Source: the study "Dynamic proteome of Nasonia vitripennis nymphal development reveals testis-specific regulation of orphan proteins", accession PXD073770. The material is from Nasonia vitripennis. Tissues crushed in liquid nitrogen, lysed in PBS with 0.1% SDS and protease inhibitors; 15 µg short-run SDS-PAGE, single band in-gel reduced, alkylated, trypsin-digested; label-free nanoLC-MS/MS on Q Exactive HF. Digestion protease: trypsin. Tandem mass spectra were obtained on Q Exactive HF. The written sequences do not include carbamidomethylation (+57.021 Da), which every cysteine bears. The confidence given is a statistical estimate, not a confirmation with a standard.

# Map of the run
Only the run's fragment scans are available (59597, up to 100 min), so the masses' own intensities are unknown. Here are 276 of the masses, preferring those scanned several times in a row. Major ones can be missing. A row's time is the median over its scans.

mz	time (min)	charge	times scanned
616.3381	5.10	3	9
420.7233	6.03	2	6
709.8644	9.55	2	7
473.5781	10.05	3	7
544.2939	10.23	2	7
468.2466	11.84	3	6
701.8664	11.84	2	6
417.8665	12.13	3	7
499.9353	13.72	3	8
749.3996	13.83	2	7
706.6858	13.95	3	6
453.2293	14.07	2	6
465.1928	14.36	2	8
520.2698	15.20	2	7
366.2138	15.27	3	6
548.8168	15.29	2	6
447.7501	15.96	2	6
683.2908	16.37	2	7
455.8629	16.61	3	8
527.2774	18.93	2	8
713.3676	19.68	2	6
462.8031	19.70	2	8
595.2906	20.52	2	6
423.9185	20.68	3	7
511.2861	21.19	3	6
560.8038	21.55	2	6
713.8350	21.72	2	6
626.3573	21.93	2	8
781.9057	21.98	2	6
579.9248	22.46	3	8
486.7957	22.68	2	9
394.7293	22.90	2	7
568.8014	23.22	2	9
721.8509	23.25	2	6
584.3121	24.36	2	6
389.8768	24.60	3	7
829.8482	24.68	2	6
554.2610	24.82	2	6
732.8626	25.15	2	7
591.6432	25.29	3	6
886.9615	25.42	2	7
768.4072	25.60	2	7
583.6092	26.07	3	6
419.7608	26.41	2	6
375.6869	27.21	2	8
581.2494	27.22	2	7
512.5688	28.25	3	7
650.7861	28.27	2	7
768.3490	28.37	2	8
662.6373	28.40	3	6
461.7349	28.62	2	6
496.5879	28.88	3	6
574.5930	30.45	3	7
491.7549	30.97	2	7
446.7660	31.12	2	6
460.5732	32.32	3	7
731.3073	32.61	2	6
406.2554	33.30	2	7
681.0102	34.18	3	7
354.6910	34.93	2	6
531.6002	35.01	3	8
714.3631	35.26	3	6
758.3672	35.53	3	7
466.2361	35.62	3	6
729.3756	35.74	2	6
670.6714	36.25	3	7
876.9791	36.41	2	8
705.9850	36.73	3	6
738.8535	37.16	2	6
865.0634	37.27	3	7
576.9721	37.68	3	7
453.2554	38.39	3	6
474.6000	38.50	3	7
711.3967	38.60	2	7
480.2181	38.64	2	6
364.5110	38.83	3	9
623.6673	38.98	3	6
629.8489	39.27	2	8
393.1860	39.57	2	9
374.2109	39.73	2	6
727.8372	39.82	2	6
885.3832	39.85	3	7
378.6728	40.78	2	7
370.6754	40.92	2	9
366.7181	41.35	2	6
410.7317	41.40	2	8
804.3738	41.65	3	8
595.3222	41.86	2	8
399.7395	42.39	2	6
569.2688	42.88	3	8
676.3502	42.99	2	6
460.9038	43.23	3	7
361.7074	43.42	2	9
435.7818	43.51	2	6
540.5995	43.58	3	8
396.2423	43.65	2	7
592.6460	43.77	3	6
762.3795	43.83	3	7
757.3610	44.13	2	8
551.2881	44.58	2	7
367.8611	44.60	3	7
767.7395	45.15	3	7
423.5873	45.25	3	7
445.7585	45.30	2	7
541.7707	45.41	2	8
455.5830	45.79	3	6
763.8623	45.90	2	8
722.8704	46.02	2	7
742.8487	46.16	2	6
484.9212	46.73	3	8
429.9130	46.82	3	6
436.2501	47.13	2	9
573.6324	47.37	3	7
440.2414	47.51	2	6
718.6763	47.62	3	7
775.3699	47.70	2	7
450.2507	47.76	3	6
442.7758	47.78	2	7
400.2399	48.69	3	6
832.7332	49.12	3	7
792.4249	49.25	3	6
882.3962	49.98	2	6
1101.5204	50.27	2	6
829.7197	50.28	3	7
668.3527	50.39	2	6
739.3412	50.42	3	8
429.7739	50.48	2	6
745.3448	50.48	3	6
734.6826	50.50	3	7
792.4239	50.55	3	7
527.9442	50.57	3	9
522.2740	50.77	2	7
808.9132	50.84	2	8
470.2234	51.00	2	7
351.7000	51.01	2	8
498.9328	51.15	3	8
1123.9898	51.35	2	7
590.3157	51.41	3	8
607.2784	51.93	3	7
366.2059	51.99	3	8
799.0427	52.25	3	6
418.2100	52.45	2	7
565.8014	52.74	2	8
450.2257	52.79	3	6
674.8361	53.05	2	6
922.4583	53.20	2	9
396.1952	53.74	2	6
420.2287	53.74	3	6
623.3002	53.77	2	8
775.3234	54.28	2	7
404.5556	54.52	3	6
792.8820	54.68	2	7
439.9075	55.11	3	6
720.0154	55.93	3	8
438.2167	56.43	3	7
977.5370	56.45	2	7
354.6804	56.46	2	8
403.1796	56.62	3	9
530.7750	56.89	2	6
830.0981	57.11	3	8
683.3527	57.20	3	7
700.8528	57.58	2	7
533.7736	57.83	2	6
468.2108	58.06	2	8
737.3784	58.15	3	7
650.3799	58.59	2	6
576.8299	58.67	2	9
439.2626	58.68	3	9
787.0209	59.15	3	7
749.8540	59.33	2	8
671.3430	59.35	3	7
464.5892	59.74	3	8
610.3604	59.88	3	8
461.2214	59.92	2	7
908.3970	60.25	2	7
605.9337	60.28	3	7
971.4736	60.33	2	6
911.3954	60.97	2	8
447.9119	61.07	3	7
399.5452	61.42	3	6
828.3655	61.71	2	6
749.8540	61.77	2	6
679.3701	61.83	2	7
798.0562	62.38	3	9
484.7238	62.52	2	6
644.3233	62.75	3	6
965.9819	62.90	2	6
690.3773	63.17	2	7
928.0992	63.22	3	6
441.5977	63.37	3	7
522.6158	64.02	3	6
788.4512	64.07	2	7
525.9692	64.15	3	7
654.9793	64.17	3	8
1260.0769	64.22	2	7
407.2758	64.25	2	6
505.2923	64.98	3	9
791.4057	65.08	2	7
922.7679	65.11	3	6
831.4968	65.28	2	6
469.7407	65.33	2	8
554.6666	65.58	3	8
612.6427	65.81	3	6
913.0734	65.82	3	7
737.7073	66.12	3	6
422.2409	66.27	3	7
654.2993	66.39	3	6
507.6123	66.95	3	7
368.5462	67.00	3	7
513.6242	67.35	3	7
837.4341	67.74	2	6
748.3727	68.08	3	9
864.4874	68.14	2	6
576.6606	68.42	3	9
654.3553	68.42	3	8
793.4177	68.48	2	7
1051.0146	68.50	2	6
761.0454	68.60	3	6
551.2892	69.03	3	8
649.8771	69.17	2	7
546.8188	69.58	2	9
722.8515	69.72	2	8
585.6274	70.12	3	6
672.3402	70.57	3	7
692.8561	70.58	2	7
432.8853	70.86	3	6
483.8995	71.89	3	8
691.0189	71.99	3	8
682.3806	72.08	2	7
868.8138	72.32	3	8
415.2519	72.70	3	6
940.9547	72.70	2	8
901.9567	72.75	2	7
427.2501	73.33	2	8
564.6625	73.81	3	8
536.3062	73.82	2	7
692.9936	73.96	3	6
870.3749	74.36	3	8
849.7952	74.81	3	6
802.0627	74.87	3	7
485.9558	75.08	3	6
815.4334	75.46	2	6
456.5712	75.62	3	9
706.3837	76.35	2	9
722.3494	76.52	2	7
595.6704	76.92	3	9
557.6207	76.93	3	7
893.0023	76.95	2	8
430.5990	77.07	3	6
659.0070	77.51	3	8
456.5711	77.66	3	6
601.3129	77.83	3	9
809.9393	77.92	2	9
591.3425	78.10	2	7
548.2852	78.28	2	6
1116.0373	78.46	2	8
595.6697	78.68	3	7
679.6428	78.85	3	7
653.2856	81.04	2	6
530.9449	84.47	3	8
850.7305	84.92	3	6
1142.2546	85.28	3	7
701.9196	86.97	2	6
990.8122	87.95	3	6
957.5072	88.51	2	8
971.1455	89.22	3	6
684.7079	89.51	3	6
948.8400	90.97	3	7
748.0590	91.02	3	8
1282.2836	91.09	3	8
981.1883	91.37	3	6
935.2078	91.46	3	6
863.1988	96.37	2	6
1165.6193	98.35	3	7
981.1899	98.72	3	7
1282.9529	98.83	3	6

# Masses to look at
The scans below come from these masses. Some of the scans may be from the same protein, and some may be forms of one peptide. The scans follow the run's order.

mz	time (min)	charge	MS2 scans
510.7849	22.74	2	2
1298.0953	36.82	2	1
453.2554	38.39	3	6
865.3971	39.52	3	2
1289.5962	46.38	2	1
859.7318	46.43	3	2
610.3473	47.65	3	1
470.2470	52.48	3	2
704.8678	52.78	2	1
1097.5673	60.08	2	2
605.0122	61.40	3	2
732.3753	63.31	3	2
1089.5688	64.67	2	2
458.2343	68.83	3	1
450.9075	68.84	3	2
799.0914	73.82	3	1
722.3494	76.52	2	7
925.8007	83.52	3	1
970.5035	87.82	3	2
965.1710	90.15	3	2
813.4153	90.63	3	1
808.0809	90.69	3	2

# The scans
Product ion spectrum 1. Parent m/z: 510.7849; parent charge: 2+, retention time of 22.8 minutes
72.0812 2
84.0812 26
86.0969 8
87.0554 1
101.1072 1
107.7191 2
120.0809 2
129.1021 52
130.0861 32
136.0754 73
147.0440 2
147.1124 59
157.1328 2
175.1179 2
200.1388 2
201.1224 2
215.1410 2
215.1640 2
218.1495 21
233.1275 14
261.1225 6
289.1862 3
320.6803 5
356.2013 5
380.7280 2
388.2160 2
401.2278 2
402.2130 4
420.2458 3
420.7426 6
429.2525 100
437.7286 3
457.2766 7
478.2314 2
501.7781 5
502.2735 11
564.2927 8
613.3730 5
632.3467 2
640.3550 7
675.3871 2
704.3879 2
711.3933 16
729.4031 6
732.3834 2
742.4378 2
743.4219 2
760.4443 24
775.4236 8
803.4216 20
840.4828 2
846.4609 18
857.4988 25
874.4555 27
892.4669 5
ID: YPFRPAAAK
Reliability: 99%
Competing matches: nothing close
Peak identities: imm. K-NH3 at 84.0812; imm. K at 101.1072; imm. F at 120.0809; y1-H2O at 129.1021; y1-NH3 at 130.0861; imm. Y at 136.0754; y1 at 147.1124; y2-H2O at 200.1388; y2-NH3 at 201.1224; y2 at 218.1495; a2 at 233.1275; b2 at 261.1225; y3 at 289.1862; y7++ at 380.7280; internal PFR at 401.2278; b7++ at 402.2130; y8-NH3++ at 420.7426; y8++ at 429.2525; b8++ at 437.7286; y5 at 457.2766; p-H2O++ at 501.7781; p-NH3++ at 502.2735; b4 at 564.2927; y6 at 613.3730; internal PFRPAA at 640.3550; a6 at 704.3879; b6 at 732.3834; y7-NH3 at 743.4219; y7 at 760.4443; a7 at 775.4236; b7 at 803.4216; a8 at 846.4609; y8 at 857.4988; b8 at 874.4555

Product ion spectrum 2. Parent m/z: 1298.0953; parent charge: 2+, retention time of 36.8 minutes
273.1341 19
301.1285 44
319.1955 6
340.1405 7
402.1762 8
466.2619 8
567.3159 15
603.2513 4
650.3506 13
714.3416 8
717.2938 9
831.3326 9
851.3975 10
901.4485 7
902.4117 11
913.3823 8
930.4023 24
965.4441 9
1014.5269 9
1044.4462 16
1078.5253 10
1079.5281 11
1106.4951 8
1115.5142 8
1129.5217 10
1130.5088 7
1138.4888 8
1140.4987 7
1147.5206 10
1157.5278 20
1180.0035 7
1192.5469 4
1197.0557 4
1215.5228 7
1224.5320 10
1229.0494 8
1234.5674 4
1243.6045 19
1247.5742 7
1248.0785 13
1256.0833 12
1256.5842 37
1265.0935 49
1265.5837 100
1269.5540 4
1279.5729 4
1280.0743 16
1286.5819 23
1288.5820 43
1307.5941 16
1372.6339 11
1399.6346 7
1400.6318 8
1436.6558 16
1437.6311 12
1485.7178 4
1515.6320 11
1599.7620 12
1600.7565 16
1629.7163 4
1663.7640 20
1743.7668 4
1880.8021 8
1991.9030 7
ID: HYTSNNNVNIEGGDINHM[Oxidation]TFTAK picked at isotope +2
Reliability: 98%
Competing matches: nothing close
Peak identities: a2 at 273.1341; b2 at 301.1285; y3 at 319.1955; b3 at 402.1762; y4 at 466.2619; y5 at 567.3159; b5 at 603.2513; y6-CH4SO at 650.3506; y6 at 714.3416; b6 at 717.2938; b7 at 831.3326; y7 at 851.3975; y8-CH4SO at 901.4485; a8 at 902.4117; b8-NH3 at 913.3823; b8 at 930.4023; y8 at 965.4441; y9-CH4SO at 1014.5269; b9 at 1044.4462; y9 at 1078.5253; y9 13C at 1079.5281; b10-NH3 at 1140.4987; b10 at 1157.5278; b21-NH3++ at 1180.0035; b22-NH3++ at 1215.5228; y12-CH4SO at 1243.6045; p-CH4SO++ at 1265.0935; b11-NH3 at 1269.5540; b11 at 1286.5819; p-NH3++ at 1288.5820; y12 at 1307.5941; y13-CH4SO at 1372.6339; b13 at 1400.6318; y13 at 1436.6558; y14-CH4SO at 1485.7178; b14 at 1515.6320; y15-CH4SO at 1599.7620; y15-CH4SO 13C at 1600.7565; y15 at 1663.7640

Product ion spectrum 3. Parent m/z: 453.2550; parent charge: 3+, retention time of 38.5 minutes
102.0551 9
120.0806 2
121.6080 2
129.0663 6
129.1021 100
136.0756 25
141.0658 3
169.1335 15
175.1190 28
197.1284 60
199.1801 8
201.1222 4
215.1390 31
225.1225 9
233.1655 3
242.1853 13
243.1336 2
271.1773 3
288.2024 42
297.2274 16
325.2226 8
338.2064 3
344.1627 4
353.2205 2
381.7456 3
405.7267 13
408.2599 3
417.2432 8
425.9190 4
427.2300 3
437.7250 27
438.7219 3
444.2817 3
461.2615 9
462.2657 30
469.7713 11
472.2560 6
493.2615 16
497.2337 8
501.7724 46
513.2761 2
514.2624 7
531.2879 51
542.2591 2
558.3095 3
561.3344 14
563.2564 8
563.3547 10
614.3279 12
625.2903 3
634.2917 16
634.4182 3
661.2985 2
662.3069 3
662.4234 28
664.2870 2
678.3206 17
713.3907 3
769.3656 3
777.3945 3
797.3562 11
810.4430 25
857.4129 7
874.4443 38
ID: ELIKPVM[Oxidation]NELR
Reliability: 99%
Competing matches: nothing close
Peak identities: a1 at 102.0551; internal PV-CO at 169.1335; y1 at 175.1190; internal PV at 197.1284; a2 at 215.1390; b2-H2O at 225.1225; internal IK at 242.1853; b2 at 243.1336; y2-NH3 at 271.1773; y2 at 288.2024; internal KPV at 325.2226; b3-H2O at 338.2064; internal PVM[Oxidation] at 344.1627; b7-NH3++ at 405.7267; y3 at 417.2432; y7++ at 437.7250; y8-CH4SO++ at 469.7713; internal KPVM[Oxidation] at 472.2560; y8-NH3++ at 493.2615; y8++ at 501.7724; y4-H2O at 513.2761; y4-NH3 at 514.2624; y4 at 531.2879; y9++ at 558.3095; b5-H2O at 563.3547; y5-CH4SO at 614.3279; y5-NH3 at 661.2985; b6-H2O at 662.4234; y5 at 678.3206; y6-CH4SO at 713.3907; y6 at 777.3945; b7-NH3 at 810.4430; y7-NH3 at 857.4129; y7 at 874.4443

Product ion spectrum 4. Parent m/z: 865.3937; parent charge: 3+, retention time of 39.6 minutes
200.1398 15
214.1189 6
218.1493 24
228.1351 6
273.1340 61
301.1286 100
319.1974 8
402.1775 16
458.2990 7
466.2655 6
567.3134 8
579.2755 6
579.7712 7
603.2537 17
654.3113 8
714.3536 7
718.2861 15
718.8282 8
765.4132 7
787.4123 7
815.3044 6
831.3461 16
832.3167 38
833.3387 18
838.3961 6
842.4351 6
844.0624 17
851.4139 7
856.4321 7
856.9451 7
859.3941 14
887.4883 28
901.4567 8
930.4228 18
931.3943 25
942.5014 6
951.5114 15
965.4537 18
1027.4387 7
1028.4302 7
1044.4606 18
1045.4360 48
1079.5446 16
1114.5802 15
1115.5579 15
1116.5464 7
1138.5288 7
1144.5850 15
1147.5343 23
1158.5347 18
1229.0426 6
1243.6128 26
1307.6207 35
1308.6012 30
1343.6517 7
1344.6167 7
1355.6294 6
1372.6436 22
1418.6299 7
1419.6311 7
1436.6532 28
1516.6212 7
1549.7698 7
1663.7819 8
ID: HYTSNN[Deamidated]NVNIEGGDINHM[Oxidation]TFTAK
Reliability: 75%
Competing matches: HYTSNNN[Deamidated]VNIEGGDINHM[Oxidation]TFTAK (prob. 15%); HYTSN[Deamidated]NNVNIEGGDINHM[Oxidation]TFTAK (prob. 5%)
The fragments leave the site open.
Peak identities under the best match: y2-H2O at 200.1398; internal NV at 214.1189; y2 at 218.1493; internal NI at 228.1351; a2 at 273.1340; b2 at 301.1286; y3 at 319.1974; b3 at 402.1775; y4 at 466.2655; y5 at 567.3134; b10++ at 579.7712; b5 at 603.2537; y12++ at 654.3113; y6 at 714.3536; b6 at 718.2861; y13++ at 718.8282; y7-CH4SO at 787.4123; b7-NH3 at 815.3044; b7 at 832.3167; p-CH4SO+++ at 844.0624; y7 at 851.4139; p-H2O+++ at 859.3941; y8-CH4SO at 901.4567; y17-NH3++ at 930.4228; b8 at 931.3943; y8 at 965.4537; b9-H2O at 1027.4387; y19-H2O++ at 1044.4606; b9 at 1045.4360; y21-H2O++ at 1138.5288; y21++ at 1147.5343; b10 at 1158.5347; y22++ at 1229.0426; y12-CH4SO at 1243.6128; y12 at 1307.6207; y13-H2O at 1418.6299; y13-NH3 at 1419.6311; y13 at 1436.6532; b14 at 1516.6212; y15 at 1663.7819

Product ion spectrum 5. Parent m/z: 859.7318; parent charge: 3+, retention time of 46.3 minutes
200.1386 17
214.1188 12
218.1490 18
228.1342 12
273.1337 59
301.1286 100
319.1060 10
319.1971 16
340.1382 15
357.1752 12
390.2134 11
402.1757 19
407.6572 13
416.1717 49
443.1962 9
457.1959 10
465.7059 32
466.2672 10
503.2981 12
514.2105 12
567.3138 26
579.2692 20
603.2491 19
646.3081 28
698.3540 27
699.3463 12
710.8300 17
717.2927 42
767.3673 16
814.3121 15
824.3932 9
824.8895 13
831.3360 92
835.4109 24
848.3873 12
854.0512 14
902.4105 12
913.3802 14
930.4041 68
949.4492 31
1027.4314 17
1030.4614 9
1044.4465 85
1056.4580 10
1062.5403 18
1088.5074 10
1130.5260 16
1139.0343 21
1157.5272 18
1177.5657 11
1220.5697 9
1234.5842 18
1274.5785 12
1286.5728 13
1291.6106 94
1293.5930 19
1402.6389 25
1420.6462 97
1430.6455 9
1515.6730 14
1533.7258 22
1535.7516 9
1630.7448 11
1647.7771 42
ID: HYTSNNNVNIEGGDINHMTFTAK
Reliability: 99%
Competing matches: nothing close
Peak identities: y2-H2O at 200.1386; internal NV at 214.1188; y2 at 218.1490; internal NI at 228.1342; a2 at 273.1337; b2 at 301.1286; y3 at 319.1971; internal NIE at 357.1752; b3 at 402.1757; b7-NH3++ at 407.6572; b7++ at 416.1717; b8-NH3++ at 457.1959; b8++ at 465.7059; y4 at 466.2672; b9-NH3++ at 514.2105; y5 at 567.3138; b10++ at 579.2692; b5 at 603.2491; y12++ at 646.3081; y6 at 698.3540; y13++ at 710.8300; b6 at 717.2927; y14++ at 767.3673; b7-NH3 at 814.3121; y15++ at 824.3932; y15++ 13C at 824.8895; b7 at 831.3360; y7 at 835.4109; p-NH3+++ at 854.0512; a8 at 902.4105; b8-NH3 at 913.3802; b8 at 930.4041; y8 at 949.4492; b9-NH3 at 1027.4314; b9 at 1044.4465; b19++ at 1056.4580; y9 at 1062.5403; y20++ at 1088.5074; y21-NH3++ at 1130.5260; y21++ at 1139.0343; b10 at 1157.5272; y10 at 1177.5657; y22++ at 1220.5697; y11 at 1234.5842; y12-NH3 at 1274.5785; b11 at 1286.5728; y12 at 1291.6106; y13-H2O at 1402.6389; y13 at 1420.6462; y14 at 1533.7258; y15-NH3 at 1630.7448; y15 at 1647.7771

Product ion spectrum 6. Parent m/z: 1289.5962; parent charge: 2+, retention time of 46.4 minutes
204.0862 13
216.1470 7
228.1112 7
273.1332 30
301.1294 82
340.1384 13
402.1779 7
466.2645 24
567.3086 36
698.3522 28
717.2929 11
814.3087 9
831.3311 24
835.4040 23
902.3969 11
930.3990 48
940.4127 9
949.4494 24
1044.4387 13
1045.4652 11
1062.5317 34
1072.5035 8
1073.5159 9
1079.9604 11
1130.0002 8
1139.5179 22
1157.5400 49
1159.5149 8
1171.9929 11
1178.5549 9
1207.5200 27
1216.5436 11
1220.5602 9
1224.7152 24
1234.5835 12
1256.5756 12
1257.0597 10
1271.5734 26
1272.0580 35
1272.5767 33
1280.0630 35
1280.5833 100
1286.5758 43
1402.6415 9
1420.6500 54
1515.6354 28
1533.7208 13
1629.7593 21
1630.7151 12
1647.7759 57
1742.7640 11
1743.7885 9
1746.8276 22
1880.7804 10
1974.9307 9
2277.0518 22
ID: HYTSNNNVNIEGGDINHMTFTAK picked at isotope +1
Reliability: 99%
Competing matches: nothing close
Peak identities: a2 at 273.1332; b2 at 301.1294; b3 at 402.1779; y4 at 466.2645; y5 at 567.3086; y6 at 698.3522; b6 at 717.2929; b7-NH3 at 814.3087; b7 at 831.3311; y7 at 835.4040; b8 at 930.3990; b17++ at 940.4127; y8 at 949.4494; b9 at 1044.4387; y9 at 1062.5317; b20++ at 1130.0002; b10-H2O at 1139.5179; b10 at 1157.5400; b21-NH3++ at 1171.9929; b22-NH3++ at 1207.5200; y22++ at 1220.5602; y11 at 1234.5835; p-H2O++ at 1280.0630; p-NH3++ at 1280.5833; b11 at 1286.5758; y13-H2O at 1402.6415; y13 at 1420.6500; b14 at 1515.6354; y14 at 1533.7208; y15-H2O at 1629.7593; y15 at 1647.7759; b16 at 1742.7640; y16 at 1746.8276; y18 at 1974.9307; y21 at 2277.0518

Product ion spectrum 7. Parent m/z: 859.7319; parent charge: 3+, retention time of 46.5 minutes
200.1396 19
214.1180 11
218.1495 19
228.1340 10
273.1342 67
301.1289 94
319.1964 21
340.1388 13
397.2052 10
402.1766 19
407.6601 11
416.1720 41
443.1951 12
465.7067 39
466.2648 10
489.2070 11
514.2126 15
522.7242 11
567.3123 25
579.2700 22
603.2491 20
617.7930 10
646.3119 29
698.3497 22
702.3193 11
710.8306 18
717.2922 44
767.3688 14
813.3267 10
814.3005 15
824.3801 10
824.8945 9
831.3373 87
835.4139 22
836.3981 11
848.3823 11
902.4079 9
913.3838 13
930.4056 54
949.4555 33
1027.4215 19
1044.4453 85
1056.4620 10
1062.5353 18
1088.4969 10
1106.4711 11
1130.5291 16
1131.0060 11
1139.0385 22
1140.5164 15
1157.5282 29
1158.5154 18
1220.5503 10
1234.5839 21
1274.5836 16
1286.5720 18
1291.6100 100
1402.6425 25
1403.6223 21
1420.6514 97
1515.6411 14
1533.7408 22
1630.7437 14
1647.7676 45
Same precursor as scan 5 and at about the same time. The peaks in common include scan 5's y13++, y14, y14++, y15, y15++, y20++, y21++ and y22++.
ID: HYTSNNNVNIEGGDINHMTFTAK
Reliability: 99%
Competing matches: nothing close
Peak identities: y2-H2O at 200.1396; internal NV at 214.1180; y2 at 218.1495; internal NI at 228.1340; a2 at 273.1342; b2 at 301.1289; y3 at 319.1964; b3 at 402.1766; b7-NH3++ at 407.6601; b7++ at 416.1720; b8++ at 465.7067; y4 at 466.2648; b4 at 489.2070; b9-NH3++ at 514.2126; b9++ at 522.7242; y5 at 567.3123; b10++ at 579.2700; b5 at 603.2491; y11++ at 617.7930; y12++ at 646.3119; y6 at 698.3497; y13-NH3++ at 702.3193; y13++ at 710.8306; b6 at 717.2922; y14++ at 767.3688; b7-H2O at 813.3267; b7-NH3 at 814.3005; y15++ at 824.3801; b7 at 831.3373; y7 at 835.4139; a8 at 902.4079; b8-NH3 at 913.3838; b8 at 930.4056; y8 at 949.4555; b9-NH3 at 1027.4215; b9 at 1044.4453; b19++ at 1056.4620; y9 at 1062.5353; y20++ at 1088.4969; y21-NH3++ at 1130.5291; y21++ at 1139.0385; b10-NH3 at 1140.5164; b10 at 1157.5282; y22++ at 1220.5503; y11 at 1234.5839; y12-NH3 at 1274.5836; b11 at 1286.5720; y12 at 1291.6100; y13-H2O at 1402.6425; y13-NH3 at 1403.6223; y13 at 1420.6514; b14 at 1515.6411; y14 at 1533.7408; y15-NH3 at 1630.7437; y15 at 1647.7676

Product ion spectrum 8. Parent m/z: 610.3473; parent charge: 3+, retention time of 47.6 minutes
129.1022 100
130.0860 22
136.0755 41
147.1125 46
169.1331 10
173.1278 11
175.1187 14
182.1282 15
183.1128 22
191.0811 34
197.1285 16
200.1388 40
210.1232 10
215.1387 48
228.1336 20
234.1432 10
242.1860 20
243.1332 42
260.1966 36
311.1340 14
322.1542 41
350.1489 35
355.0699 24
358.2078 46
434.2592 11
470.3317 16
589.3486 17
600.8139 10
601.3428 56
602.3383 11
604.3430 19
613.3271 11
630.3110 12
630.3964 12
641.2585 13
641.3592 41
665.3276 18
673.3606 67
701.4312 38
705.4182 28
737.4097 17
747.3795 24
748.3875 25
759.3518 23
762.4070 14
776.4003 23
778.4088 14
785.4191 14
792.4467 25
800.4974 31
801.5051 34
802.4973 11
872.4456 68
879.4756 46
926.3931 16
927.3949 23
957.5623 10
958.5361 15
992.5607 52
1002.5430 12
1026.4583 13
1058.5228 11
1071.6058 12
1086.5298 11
Compared with scan 3, this peptide measures about 471.28 Da heavier. The peaks in common include scan 3's b2. Shifted by that mass, divided by the ion's charge: that scan's y7++ to 673.3606 (y11++ here), y8++ to 737.4097 (y12++ here).
ID: ELIKPVM[Oxidation]NELRTELK
Reliability: 90%
Competing matches: nothing close
Peak identities: y1-H2O at 129.1022; y1-NH3 at 130.0860; y1 at 147.1125; a2 at 215.1387; b4-NH3++ at 234.1432; y2-H2O at 242.1860; b2 at 243.1332; y2 at 260.1966; p-H2O+++ at 604.3430; y11-CH4SO++ at 641.3592; y11++ at 673.3606; y12++ at 737.4097; b13++ at 785.4191
Probable co-eluting peptide: HTSNSNLDGVVAEVVKR, 3+, precursor 608.99. Ions: y1 at 175.1187; y5 at 630.3964; b6 at 641.2585; y6 at 701.4312; y7 at 800.4974; b9 at 926.3931

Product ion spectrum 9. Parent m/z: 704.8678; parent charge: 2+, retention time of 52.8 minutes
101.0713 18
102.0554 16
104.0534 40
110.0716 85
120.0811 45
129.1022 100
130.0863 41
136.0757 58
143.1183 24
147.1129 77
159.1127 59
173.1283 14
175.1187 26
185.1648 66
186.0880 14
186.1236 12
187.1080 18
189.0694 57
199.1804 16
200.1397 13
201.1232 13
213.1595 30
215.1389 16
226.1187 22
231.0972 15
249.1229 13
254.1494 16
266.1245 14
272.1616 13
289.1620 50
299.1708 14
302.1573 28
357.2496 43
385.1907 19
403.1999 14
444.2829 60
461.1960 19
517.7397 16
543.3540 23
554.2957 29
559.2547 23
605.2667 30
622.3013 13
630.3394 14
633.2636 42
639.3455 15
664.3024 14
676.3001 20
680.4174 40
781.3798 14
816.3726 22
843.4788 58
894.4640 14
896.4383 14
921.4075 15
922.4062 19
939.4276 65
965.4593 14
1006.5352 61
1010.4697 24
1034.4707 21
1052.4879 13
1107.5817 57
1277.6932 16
ID: MGLTYYHVSPLK
Reliability: 99%
Competing matches: nothing close
Peak identities: imm. M at 104.0534; imm. H at 110.0716; y1-H2O at 129.1022; y1-NH3 at 130.0863; imm. Y at 136.0757; y1 at 147.1129; internal VS-CO at 159.1127; internal VS at 187.1080; b2 at 189.0694; internal LT at 215.1389; internal GLT-H2O at 254.1494; internal GLT at 272.1616; b3 at 302.1573; y3 at 357.2496; b4-H2O at 385.1907; b4 at 403.1999; y4 at 444.2829; b9-H2O++ at 517.7397; y5 at 543.3540; y9++ at 554.2957; y11-H2O++ at 630.3394; y11++ at 639.3455; y6 at 680.4174; y7 at 843.4788; b8 at 965.4593; y8 at 1006.5352; b9-H2O at 1034.4707; b9 at 1052.4879; y9 at 1107.5817; y11 at 1277.6932

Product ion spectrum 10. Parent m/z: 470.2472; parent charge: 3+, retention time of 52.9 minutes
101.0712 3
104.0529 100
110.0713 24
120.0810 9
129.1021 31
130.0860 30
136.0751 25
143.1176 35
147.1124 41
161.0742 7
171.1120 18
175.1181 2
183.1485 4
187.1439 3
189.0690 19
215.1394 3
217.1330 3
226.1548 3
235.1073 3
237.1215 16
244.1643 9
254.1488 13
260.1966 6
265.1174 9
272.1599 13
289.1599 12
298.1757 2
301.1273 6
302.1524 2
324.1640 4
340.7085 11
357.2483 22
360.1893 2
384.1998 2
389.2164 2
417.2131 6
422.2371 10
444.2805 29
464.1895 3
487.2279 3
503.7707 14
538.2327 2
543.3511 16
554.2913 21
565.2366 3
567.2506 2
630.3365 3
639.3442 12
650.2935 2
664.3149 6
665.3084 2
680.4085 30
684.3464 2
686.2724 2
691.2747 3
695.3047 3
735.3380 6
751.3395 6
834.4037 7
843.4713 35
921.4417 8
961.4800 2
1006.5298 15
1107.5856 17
The same neutral mass as scan 9, in a different charge state and at about the same time. Shared peaks include that scan's y4, y5, y6, y7, y8, y9, y9++ and y11++.
ID: MGLTYYHVSPLK
Reliability: 99%
Competing matches: nothing close
Peak identities: imm. M at 104.0529; imm. H at 110.0713; y1-H2O at 129.1021; y1-NH3 at 130.0860; imm. Y at 136.0751; internal GL-CO at 143.1176; y1 at 147.1124; a2 at 161.0742; internal GL at 171.1120; internal LT-CO at 187.1439; b2 at 189.0690; internal LT at 215.1394; internal TY-CO at 237.1215; internal GLT-H2O at 254.1488; y2 at 260.1966; internal TY at 265.1174; internal GLT at 272.1599; internal SPL at 298.1757; internal YH at 301.1273; b3 at 302.1524; internal HVS at 324.1640; y6++ at 340.7085; y3 at 357.2483; y7++ at 422.2371; y4 at 444.2805; internal YYH at 464.1895; internal YHVS at 487.2279; y8++ at 503.7707; y5 at 543.3511; y9++ at 554.2913; internal TYYH at 565.2366; y11-H2O++ at 630.3365; y11++ at 639.3442; y6 at 680.4085; y7 at 843.4713; y8 at 1006.5298; y9 at 1107.5856

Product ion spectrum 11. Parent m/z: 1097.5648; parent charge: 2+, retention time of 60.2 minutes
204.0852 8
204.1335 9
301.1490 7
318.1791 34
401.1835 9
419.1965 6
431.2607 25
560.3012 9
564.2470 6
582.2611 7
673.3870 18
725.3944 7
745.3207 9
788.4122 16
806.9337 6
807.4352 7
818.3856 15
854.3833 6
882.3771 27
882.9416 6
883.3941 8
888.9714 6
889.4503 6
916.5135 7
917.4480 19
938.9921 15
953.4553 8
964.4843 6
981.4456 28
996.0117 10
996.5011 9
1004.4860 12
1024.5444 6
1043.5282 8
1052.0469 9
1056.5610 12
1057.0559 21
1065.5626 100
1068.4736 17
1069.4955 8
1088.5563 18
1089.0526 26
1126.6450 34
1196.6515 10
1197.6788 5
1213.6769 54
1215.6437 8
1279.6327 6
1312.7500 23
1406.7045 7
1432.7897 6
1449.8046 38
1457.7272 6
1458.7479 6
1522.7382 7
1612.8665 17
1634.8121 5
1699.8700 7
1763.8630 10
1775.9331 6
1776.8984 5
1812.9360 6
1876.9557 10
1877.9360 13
ID: M[Oxidation]GLTYYHVSPLKDLEINGK
Reliability: 99%
Competing matches: nothing close
Peak identities: y2 at 204.1335; y3-NH3 at 301.1490; y3 at 318.1791; b4-H2O at 401.1835; b4 at 419.1965; y4 at 431.2607; y5 at 560.3012; b5-H2O at 564.2470; b5 at 582.2611; y6 at 673.3870; y13++ at 725.3944; b6 at 745.3207; y7 at 788.4122; y14++ at 806.9337; y14++ 13C at 807.4352; b7-CH4SO at 818.3856; a7 at 854.3833; b7 at 882.3771; y8 at 916.5135; b8-CH4SO at 917.4480; b16++ at 938.9921; a8 at 953.4553; b8 at 981.4456; b17++ at 996.0117; b9-CH4SO at 1004.4860; p-CH4SO++ at 1065.5626; b9 at 1068.4736; p-H2O++ at 1088.5563; p-NH3++ at 1089.0526; y10 at 1126.6450; y11-NH3 at 1196.6515; y11 at 1213.6769; y12 at 1312.7500; b12 at 1406.7045; y13-NH3 at 1432.7897; y13 at 1449.8046; y14 at 1612.8665; b14 at 1634.8121; b15-CH4SO at 1699.8700; b15 at 1763.8630; y15 at 1775.9331; b16 at 1876.9557

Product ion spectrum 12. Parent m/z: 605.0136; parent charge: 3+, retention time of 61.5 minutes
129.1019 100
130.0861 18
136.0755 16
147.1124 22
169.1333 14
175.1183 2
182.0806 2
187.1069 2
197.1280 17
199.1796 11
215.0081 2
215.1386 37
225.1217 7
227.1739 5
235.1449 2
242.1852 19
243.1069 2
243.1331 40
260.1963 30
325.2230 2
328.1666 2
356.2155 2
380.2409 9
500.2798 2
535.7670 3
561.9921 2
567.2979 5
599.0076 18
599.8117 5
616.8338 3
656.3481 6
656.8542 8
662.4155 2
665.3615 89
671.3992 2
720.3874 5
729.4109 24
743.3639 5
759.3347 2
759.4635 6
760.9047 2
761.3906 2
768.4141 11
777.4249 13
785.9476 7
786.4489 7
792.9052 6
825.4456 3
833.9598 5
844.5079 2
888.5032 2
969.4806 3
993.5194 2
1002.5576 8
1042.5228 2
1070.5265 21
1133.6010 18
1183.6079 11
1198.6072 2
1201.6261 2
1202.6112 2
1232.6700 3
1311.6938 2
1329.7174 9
Compared with scan 8, this peptide measures about 16.00 Da lighter. The peaks in common include that scan's b2, y1 and y2. Moved by the same mass, divided by the ion's charge: scan 8's b13++ to 777.4249, y11++ to 665.3615, y12++ to 729.4109.
ID: ELIKPVMNELRTELK
Reliability: 99%
Competing matches: nothing close
Peak identities: y1-H2O at 129.1019; y1-NH3 at 130.0861; y1 at 147.1124; internal PV-CO at 169.1333; internal PV at 197.1280; internal LI-CO at 199.1796; a2 at 215.1386; b2-H2O at 225.1217; internal LI at 227.1739; y2-H2O at 242.1852; b2 at 243.1331; y2 at 260.1963; internal KPV at 325.2230; internal PVM at 328.1666; b3 at 356.2155; y6++ at 380.2409; internal ELRT at 500.2798; y9++ at 567.2979; p-H2O+++ at 599.0076; y10++ at 616.8338; y11-H2O++ at 656.3481; y11-NH3++ at 656.8542; b6-H2O at 662.4155; y11++ at 665.3615; y12++ at 729.4109; y6 at 759.4635; b13-H2O++ at 768.4141; b13++ at 777.4249; y13++ at 785.9476; y13++ 13C at 786.4489; b14-NH3++ at 825.4456; b14++ at 833.9598; y7 at 888.5032; y8 at 1002.5576; y9 at 1133.6010; y10 at 1232.6700; y11-H2O at 1311.6938; y11 at 1329.7174

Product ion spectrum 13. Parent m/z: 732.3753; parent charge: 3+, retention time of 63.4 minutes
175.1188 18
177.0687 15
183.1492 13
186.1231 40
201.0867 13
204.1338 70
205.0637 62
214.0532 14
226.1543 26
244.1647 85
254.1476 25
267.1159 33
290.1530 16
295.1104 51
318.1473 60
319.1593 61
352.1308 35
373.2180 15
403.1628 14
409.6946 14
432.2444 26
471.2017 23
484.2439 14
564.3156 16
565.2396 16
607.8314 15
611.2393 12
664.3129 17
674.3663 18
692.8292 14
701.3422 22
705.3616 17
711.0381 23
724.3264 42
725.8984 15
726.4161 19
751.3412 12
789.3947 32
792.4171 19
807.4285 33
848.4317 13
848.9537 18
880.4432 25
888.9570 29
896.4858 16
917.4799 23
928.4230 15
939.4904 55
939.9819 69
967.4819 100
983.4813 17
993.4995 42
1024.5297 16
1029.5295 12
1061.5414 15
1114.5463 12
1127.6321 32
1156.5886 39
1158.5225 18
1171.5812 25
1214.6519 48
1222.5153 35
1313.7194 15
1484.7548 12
Compared with scan 11, this peptide measures about 0.99 Da heavier. Recurring here: that scan's y2. Shifted by that mass: scan 11's y3 to 319.1593, y4 to 432.2444, y6 to 674.3663, y7 to 789.3947, y10 to 1127.6321.
ID: M[Oxidation]GLTYYHVSPLKDLEIN[Deamidated]GK
Reliability: 99%
Competing matches: nothing close
Peak identities: a2 at 177.0687; y2-H2O at 186.1231; y2 at 204.1338; b2 at 205.0637; b3-CH4SO at 254.1476; a3 at 290.1530; b3 at 318.1473; y3 at 319.1593; y4 at 432.2444; y10++ at 564.3156; internal TYYH at 565.2396; y11++ at 607.8314; y6 at 674.3663; p-CH4SO+++ at 711.0381; y13++ at 725.8984; y7 at 789.3947; y14++ at 807.4285; y15-NH3++ at 880.4432; y15++ at 888.9570; y8 at 917.4799; y16++ at 939.4904; y18++ at 1024.5297; y10 at 1127.6321; y11 at 1214.6519; y12 at 1313.7194

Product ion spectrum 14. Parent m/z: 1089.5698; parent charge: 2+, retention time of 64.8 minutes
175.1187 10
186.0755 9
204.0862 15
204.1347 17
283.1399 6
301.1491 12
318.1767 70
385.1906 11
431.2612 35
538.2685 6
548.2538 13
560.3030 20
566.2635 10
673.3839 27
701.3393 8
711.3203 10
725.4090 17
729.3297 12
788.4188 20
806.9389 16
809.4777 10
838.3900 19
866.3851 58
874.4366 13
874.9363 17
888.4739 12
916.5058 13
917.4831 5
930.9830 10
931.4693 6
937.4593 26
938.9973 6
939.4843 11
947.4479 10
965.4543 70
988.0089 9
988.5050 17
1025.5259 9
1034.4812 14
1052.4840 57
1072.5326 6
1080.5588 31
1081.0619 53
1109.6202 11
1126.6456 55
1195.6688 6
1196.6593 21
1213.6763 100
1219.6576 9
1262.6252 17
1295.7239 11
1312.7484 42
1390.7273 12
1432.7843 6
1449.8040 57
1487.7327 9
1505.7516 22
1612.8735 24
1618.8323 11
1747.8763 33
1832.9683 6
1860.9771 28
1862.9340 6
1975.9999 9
Relative to scan 11, the neutral mass is about 15.99 Da lighter. Recurring here: that scan's y8, y10, y11, y12, y13, y13++, y14 and y14++. Moved by the same mass: scan 11's b5 to 566.2635, b6 to 729.3297, b7 to 866.3851, b8 to 965.4543, b9 to 1052.4840.
ID: MGLTYYHVSPLKDLEINGK
Reliability: 99%
Competing matches: nothing close
Peak identities: y2 at 204.1347; y3-NH3 at 301.1491; y3 at 318.1767; b4-H2O at 385.1906; y4 at 431.2612; a5 at 538.2685; b5-H2O at 548.2538; y5 at 560.3030; b5 at 566.2635; y6 at 673.3839; b6-H2O at 711.3203; y13++ at 725.4090; b6 at 729.3297; y7 at 788.4188; y14++ at 806.9389; a7 at 838.3900; b7 at 866.3851; b15++ at 874.4366; b15++ 13C at 874.9363; y15++ at 888.4739; y8 at 916.5058; b16++ at 930.9830; a8 at 937.4593; y16++ at 938.9973; b8-H2O at 947.4479; b8 at 965.4543; b17++ at 988.0089; b17++ 13C at 988.5050; b9-H2O at 1034.4812; b9 at 1052.4840; p-H2O++ at 1080.5588; p-NH3++ at 1081.0619; y10-NH3 at 1109.6202; y10 at 1126.6456; y11-H2O at 1195.6688; y11-NH3 at 1196.6593; y11 at 1213.6763; b11 at 1262.6252; y12-NH3 at 1295.7239; y12 at 1312.7484; b12 at 1390.7273; y13-NH3 at 1432.7843; y13 at 1449.8040; b13-H2O at 1487.7327; b13 at 1505.7516; y14 at 1612.8735; b14 at 1618.8323; b15 at 1747.8763; a16 at 1832.9683; b16 at 1860.9771

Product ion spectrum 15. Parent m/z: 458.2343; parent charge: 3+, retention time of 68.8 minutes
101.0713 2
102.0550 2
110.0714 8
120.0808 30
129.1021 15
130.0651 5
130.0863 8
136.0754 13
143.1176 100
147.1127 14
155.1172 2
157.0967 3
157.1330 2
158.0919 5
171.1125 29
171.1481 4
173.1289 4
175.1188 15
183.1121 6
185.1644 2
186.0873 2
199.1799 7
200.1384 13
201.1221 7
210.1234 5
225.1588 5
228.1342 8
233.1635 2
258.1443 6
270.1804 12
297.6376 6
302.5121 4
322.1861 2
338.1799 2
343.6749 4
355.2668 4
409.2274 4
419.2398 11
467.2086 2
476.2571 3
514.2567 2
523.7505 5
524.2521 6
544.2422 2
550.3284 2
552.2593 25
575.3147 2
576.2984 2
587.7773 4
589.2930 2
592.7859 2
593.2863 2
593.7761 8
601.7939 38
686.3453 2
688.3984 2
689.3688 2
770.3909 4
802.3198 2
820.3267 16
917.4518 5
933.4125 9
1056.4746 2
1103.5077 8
ID: AVVGLISQFCEK with a sodium ion in place of a proton (+21.982 Da); the site is not settled
Reliability: 90%
Competing matches: nothing close
Peak identities: imm. Q at 101.0713; imm. F at 120.0808; y1-H2O at 129.1021; y1-NH3 at 130.0863; a2 at 143.1176; y1 at 147.1127; internal VG at 157.0967; b2 at 171.1125; internal IS-CO at 173.1289; internal IS-H2O at 183.1121; internal IS at 201.1221; b3 at 270.1804; y7++ at 467.2086; y8++ at 523.7505; y9++ at 552.2593; y10-H2O++ at 592.7859; y10-NH3++ at 593.2863; y10++ at 601.7939; y6-H2O at 802.3198; y6 at 820.3267; y7 at 933.4125; y9 at 1103.5077

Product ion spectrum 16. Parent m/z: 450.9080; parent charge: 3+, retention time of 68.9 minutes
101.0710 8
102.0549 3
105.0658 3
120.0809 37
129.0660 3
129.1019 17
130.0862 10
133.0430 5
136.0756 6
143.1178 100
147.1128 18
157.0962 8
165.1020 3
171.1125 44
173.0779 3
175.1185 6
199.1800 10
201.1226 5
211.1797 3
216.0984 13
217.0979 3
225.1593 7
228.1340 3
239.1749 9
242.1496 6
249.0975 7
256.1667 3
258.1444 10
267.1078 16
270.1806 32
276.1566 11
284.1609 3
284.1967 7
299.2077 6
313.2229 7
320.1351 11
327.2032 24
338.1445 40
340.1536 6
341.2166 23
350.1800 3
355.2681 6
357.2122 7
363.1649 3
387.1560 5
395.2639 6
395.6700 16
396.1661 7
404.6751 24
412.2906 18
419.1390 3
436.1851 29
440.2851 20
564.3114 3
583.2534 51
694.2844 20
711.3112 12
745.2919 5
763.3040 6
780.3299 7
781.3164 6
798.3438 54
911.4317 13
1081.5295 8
Against scan 15, this peptide measures about 21.98 Da lighter. The peaks in common include that scan's b2, b3 and y1. Shifted by that mass: that scan's y6 to 798.3438, y7 to 911.4317, y9 to 1081.5295.
ID: AVVGLISQFCEK
Reliability: 99%
Competing matches: nothing close
Peak identities: imm. Q at 101.0710; imm. E at 102.0549; imm. F at 120.0809; y1-H2O at 129.1019; y1-NH3 at 130.0862; imm. C(cam) at 133.0430; a2 at 143.1178; y1 at 147.1128; internal VG at 157.0962; b2 at 171.1125; internal IS at 201.1226; internal SQ at 216.0984; internal VVG at 256.1667; y2-H2O at 258.1444; b3 at 270.1806; y2 at 276.1566; internal GLI at 284.1967; a4 at 299.2077; b4 at 327.2032; internal SQF at 363.1649; a5 at 412.2906; y3 at 436.1851; b5 at 440.2851; y4 at 583.2534; y5-NH3 at 694.2844; y5 at 711.3112; y6-H2O at 780.3299; y6-NH3 at 781.3164; y6 at 798.3438; y7 at 911.4317; y9 at 1081.5295

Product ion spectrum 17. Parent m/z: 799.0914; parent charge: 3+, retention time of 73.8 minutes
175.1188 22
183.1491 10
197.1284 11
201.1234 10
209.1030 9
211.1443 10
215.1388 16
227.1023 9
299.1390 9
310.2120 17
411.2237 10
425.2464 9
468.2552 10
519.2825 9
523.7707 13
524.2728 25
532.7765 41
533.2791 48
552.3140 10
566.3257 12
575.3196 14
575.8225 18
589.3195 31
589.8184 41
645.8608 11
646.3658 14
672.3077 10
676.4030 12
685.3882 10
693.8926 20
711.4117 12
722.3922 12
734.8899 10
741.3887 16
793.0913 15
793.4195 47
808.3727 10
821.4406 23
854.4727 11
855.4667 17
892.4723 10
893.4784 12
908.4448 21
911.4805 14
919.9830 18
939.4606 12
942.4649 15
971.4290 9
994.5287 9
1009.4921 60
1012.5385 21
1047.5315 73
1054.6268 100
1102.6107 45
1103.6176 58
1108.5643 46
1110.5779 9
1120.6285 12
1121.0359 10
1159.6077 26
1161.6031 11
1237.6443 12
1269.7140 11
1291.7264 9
ID: QRLDVELGTFKVTDAYEAAIR
Reliability: 99%
Competing matches: nothing close
Peak identities: y1 at 175.1188; b12++ at 693.8926; y6 at 722.3922; b6 at 741.3887; p-H2O+++ at 793.0913; y7 at 793.4195; b7 at 854.4727; y16++ at 892.4723; b8-H2O at 893.4784; y8 at 908.4448; b9-H2O at 994.5287; y9 at 1009.4921; b9 at 1012.5385; y19-NH3++ at 1047.5315; y10 at 1108.5643; b10 at 1159.6077

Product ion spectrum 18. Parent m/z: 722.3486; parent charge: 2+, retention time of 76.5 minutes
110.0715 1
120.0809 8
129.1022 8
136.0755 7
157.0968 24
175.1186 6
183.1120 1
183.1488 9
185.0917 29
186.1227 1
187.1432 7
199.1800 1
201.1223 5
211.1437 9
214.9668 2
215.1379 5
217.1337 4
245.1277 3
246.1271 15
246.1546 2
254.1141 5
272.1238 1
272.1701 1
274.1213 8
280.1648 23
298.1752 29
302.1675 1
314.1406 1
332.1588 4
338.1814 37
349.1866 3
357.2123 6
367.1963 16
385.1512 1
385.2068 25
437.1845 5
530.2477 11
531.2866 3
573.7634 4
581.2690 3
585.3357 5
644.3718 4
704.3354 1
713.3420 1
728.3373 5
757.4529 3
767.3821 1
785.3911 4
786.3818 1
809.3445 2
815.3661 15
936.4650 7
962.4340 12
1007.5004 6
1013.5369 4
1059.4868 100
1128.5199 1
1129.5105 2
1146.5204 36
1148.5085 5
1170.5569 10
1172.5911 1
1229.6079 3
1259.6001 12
ID: SPLSPFSFQDYR
Reliability: 99%
Competing matches: nothing close
Peak identities: imm. F at 120.0809; imm. Y at 136.0755; a2 at 157.0968; y1 at 175.1186; internal LS-H2O at 183.1120; internal PL-CO at 183.1488; b2 at 185.0917; internal LS at 201.1223; internal PL at 211.1437; internal PF-CO at 217.1337; internal PF at 245.1277; b3-H2O at 280.1648; b3 at 298.1752; internal SPF at 332.1588; y2 at 338.1814; a4 at 357.2123; b4-H2O at 367.1963; b4 at 385.2068; y8++ at 530.2477; y9++ at 573.7634; y4 at 581.2690; p-H2O++ at 713.3420; y5 at 728.3373; y6 at 815.3661; y7 at 962.4340; y8 at 1059.4868; y9 at 1146.5204; y10 at 1259.6001

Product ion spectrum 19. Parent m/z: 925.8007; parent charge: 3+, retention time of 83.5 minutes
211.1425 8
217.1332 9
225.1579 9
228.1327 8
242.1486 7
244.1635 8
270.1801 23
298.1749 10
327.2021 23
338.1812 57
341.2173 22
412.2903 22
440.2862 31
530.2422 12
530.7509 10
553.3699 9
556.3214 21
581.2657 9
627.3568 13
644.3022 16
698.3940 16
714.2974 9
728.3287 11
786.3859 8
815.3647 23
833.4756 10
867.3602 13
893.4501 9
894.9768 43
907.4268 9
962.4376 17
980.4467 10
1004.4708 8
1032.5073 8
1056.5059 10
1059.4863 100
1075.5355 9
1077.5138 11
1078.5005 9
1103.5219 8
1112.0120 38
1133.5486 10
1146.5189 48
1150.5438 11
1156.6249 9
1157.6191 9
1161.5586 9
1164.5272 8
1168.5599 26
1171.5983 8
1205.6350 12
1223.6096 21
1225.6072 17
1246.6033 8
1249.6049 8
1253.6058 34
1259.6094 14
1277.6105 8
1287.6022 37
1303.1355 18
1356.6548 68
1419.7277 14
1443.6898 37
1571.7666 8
Relative to scan 18, this peptide measures about 1331.70 Da heavier. The peaks in common include scan 18's y4, y5, y6, y7, y8, y8++, y9 and y10.
ID: AVVGLISQFCEKSPLSPFSFQDYR
Reliability: 99%
Competing matches: nothing close
Peak identities: internal PL at 211.1425; b3 at 270.1801; internal SPL at 298.1749; b4 at 327.2021; y2 at 338.1812; a5 at 412.2903; b5 at 440.2862; y8++ at 530.2422; b6 at 553.3699; y4 at 581.2657; y5 at 728.3287; y13++ at 786.3859; y6 at 815.3647; y7 at 962.4376; y16++ at 1004.4708; y8 at 1059.4863; y18++ at 1112.0120; y9 at 1146.5189; y19++ at 1168.5599; y21++ at 1253.6058; y10 at 1259.6094; y22++ at 1303.1355; y11 at 1356.6548; b13 at 1419.7277; y12 at 1443.6898; y13 at 1571.7666

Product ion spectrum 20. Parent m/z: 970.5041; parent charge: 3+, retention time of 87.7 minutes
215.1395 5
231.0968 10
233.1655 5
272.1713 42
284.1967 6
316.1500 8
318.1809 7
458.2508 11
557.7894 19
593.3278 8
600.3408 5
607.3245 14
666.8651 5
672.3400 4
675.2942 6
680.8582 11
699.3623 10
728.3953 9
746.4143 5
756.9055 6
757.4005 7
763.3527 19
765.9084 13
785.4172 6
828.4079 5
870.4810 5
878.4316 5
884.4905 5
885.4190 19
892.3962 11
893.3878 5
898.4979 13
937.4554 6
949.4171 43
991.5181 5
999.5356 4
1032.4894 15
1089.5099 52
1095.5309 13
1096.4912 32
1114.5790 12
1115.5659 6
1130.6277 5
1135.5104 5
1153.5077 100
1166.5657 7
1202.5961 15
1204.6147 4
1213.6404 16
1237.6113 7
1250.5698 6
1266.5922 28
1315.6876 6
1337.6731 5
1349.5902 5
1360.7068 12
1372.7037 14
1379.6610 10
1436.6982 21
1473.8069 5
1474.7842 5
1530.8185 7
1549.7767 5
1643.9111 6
ID: TELKQQGITDVFIGLIGFGEGM[Oxidation]TWPR
Reliability: 99%
Competing matches: nothing close
Peak identities: internal IT at 215.1395; b2 at 231.0968; y2 at 272.1713; internal IGL at 284.1967; internal TDV at 316.1500; internal FIG at 318.1809; y3 at 458.2508; b10++ at 557.7894; b5 at 600.3408; b11++ at 607.3245; b12-NH3++ at 672.3400; b12++ at 680.8582; b6 at 728.3953; b14-H2O++ at 756.9055; b14-NH3++ at 757.4005; y6 at 763.3527; b14++ at 765.9084; b7 at 785.4172; b16-NH3++ at 870.4810; y8-CH4SO at 885.4190; y7 at 892.3962; b8 at 898.4979; y8 at 949.4171; b9 at 999.5356; y9-CH4SO at 1032.4894; y10-CH4SO at 1089.5099; y9 at 1096.4912; b10 at 1114.5790; y10 at 1153.5077; y11-CH4SO at 1202.5961; b11 at 1213.6404; y11 at 1266.5922; b12 at 1360.7068; y13-CH4SO at 1372.7037; y12 at 1379.6610; y13 at 1436.6982; b13 at 1473.8069; b14 at 1530.8185; y14 at 1549.7767; b15 at 1643.9111

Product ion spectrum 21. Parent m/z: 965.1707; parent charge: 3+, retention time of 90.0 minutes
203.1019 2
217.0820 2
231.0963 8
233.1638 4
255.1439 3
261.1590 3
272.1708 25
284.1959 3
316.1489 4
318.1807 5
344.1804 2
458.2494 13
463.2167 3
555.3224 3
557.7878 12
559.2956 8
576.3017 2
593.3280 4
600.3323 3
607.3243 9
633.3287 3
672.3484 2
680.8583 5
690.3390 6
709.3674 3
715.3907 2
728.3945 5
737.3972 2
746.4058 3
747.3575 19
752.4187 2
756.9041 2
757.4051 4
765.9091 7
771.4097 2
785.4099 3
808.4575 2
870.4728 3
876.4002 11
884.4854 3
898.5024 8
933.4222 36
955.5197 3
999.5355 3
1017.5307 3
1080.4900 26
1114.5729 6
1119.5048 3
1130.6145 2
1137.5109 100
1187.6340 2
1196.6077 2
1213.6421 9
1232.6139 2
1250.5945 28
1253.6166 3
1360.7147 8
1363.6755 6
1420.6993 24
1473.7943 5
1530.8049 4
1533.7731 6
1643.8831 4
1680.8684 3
Against scan 20, this peptide measures about 16.00 Da lighter. The peaks in common include that scan's b12, b12++, b13, b14, b14++, b15, y2 and y3. Shifted by that mass: scan 20's y6 to 747.3575, y7 to 876.4002, y8 to 933.4222, y9 to 1080.4900, y10 to 1137.5109.
ID: TELKQQGITDVFIGLIGFGEGMTWPR
Reliability: 99%
Competing matches: nothing close
Peak identities: a2 at 203.1019; internal TD at 217.0820; b2 at 231.0963; internal FI-CO at 233.1638; y2-NH3 at 255.1439; internal FI at 261.1590; y2 at 272.1708; internal IGL at 284.1959; internal TDV at 316.1489; internal FIG at 318.1807; b3 at 344.1804; y3 at 458.2494; internal TDVF at 463.2167; b10++ at 557.7878; y4 at 559.2956; b5 at 600.3323; b11++ at 607.3243; b12-NH3++ at 672.3484; b12++ at 680.8583; y5 at 690.3390; b6 at 728.3945; b13++ at 737.3972; y6 at 747.3575; b14-H2O++ at 756.9041; b14-NH3++ at 757.4051; b14++ at 765.9091; b7 at 785.4099; b16-NH3++ at 870.4728; y7 at 876.4002; b8 at 898.5024; y8 at 933.4222; b9 at 999.5355; y9 at 1080.4900; b10 at 1114.5729; y10-H2O at 1119.5048; y10 at 1137.5109; b11-NH3 at 1196.6077; b11 at 1213.6421; y11 at 1250.5945; b12 at 1360.7147; y12 at 1363.6755; y13 at 1420.6993; b13 at 1473.7943; b14 at 1530.8049; y14 at 1533.7731; b15 at 1643.8831; y15 at 1680.8684

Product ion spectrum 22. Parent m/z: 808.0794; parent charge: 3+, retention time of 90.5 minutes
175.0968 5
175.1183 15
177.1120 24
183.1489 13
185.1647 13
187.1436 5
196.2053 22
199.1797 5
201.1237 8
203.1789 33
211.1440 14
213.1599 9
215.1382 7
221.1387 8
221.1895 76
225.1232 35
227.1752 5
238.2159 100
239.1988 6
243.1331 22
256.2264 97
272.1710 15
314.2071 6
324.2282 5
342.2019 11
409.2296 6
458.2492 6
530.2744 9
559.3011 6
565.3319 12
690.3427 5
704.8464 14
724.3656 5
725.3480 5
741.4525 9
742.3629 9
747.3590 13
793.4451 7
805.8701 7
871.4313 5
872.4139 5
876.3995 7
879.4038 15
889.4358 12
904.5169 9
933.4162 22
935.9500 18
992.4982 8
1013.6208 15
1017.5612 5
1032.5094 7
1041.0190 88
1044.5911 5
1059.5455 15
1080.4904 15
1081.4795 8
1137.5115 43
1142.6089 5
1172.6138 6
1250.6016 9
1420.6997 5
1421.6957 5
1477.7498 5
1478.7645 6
Relative to scan 21, this peptide measures about 471.27 Da lighter. Recurring here: that scan's y5, y6, y7, y8, y9, y10, y11 and y13. Shifted by that mass: that scan's b11 to 742.3629 (b7 here), b12 to 889.4358 (b8 here), b14 to 1059.5455 (b10 here).
ID: QQGITDVFIGLIGFGEGMTWPR
Reliability: 99%
Competing matches: nothing close
Peak identities: y1 at 175.1183; y2 at 272.1710; y3 at 458.2492; y4 at 559.3011; y5 at 690.3427; b7-H2O at 724.3656; b7-NH3 at 725.3480; b7 at 742.3629; y6 at 747.3590; b8-H2O at 871.4313; b8-NH3 at 872.4139; y7 at 876.3995; b8 at 889.4358; y8 at 933.4162; b10 at 1059.5455; y9 at 1080.4904; y10 at 1137.5115; y11 at 1250.6016; y13 at 1420.6997; y13 13C at 1421.6957

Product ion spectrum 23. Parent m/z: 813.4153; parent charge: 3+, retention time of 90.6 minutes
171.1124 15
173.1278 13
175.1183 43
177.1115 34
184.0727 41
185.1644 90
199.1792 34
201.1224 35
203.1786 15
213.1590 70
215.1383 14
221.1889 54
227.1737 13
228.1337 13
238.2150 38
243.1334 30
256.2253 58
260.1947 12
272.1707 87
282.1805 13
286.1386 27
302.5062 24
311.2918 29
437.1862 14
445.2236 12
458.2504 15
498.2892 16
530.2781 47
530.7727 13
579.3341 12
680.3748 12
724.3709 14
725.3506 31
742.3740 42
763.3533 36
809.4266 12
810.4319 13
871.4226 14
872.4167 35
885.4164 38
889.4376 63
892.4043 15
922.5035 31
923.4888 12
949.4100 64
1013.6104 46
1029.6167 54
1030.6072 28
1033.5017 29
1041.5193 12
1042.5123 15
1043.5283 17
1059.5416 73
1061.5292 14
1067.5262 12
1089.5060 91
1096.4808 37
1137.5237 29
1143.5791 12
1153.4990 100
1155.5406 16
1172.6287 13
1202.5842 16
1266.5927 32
Against scan 22, this peptide measures about 16.01 Da heavier. The peaks in common include that scan's b7, b8, b10, y1, y2 and y3. Moved by the same mass: that scan's y6 to 763.3533, y7 to 892.4043, y8 to 949.4100, y9 to 1096.4808, y10 to 1153.4990.
ID: QQGITDVFIGLIGFGEGM[Oxidation]TWPR
Reliability: 90%
Competing matches: nothing close
Peak identities: y1 at 175.1183; y2 at 272.1707; y3 at 458.2504; b7-NH3 at 725.3506; b7 at 742.3740; y6 at 763.3533; b8-H2O at 871.4226; b8-NH3 at 872.4167; y8-CH4SO at 885.4164; b8 at 889.4376; y7 at 892.4043; y8 at 949.4100; b10-H2O at 1041.5193; b10-NH3 at 1042.5123; b10 at 1059.5416; y10-CH4SO at 1089.5060; y9 at 1096.4808; y10 at 1153.4990; b11 at 1172.6287; y11-CH4SO at 1202.5842; y11 at 1266.5927

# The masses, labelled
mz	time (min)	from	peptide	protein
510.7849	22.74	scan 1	YPFRPAAAK	Apolipophorins (A0A7M7G5E8)
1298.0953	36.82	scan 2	HYTSNNNVNIEGGDINHM[Oxidation]TFTAK picked at isotope +2	Apolipophorins (A0A7M7G5E8)
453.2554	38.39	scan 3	ELIKPVM[Oxidation]NELR	Apolipophorins (A0A7M7G5E8)
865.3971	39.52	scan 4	HYTSNN[Deamidated]NVNIEGGDINHM[Oxidation]TFTAK (site uncertain)	Apolipophorins (A0A7M7G5E8)
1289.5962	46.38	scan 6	HYTSNNNVNIEGGDINHMTFTAK picked at isotope +1	Apolipophorins (A0A7M7G5E8)
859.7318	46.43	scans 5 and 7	HYTSNNNVNIEGGDINHMTFTAK	Apolipophorins (A0A7M7G5E8)
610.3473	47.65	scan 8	ELIKPVM[Oxidation]NELRTELK	Apolipophorins (A0A7M7G5E8)
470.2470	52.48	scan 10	MGLTYYHVSPLK	Apolipophorins (A0A7M7G5E8)
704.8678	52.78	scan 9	MGLTYYHVSPLK	Apolipophorins (A0A7M7G5E8)
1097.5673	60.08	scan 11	M[Oxidation]GLTYYHVSPLKDLEINGK	Apolipophorins (A0A7M7G5E8)
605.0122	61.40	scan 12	ELIKPVMNELRTELK	Apolipophorins (A0A7M7G5E8)
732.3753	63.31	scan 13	M[Oxidation]GLTYYHVSPLKDLEIN[Deamidated]GK	Apolipophorins (A0A7M7G5E8)
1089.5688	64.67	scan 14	MGLTYYHVSPLKDLEINGK	Apolipophorins (A0A7M7G5E8)
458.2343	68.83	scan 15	AVVGLISQFCEK, carrying a sodium ion in place of a proton (+21.982 Da) at an undetermined site	Apolipophorins (A0A7M7G5E8)
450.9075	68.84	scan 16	AVVGLISQFCEK	Apolipophorins (A0A7M7G5E8)
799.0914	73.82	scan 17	QRLDVELGTFKVTDAYEAAIR	Apolipophorins (A0A7M7G5E8)
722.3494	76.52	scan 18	SPLSPFSFQDYR	Apolipophorins (A0A7M7G5E8)
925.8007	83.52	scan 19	AVVGLISQFCEKSPLSPFSFQDYR	Apolipophorins (A0A7M7G5E8)
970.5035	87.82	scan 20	TELKQQGITDVFIGLIGFGEGM[Oxidation]TWPR	Apolipophorins (A0A7M7G5E8)
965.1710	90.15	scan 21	TELKQQGITDVFIGLIGFGEGMTWPR	Apolipophorins (A0A7M7G5E8)
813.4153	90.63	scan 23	QQGITDVFIGLIGFGEGM[Oxidation]TWPR	Apolipophorins (A0A7M7G5E8)
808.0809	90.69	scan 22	QQGITDVFIGLIGFGEGMTWPR	Apolipophorins (A0A7M7G5E8)

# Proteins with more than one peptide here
- Scans 1, 2, 3, 4, 5, 6, 7, 8, 9, 10, 11, 12, 13, 14, 15, 16, 17, 18, 19, 20, 21, 22 and 23: 12 peptides of Apolipophorins (100120378, A0A7M7G5E8). These scans cover residues 3096-3155, 3180-3233 and 3244-3262 of its 3385 residues.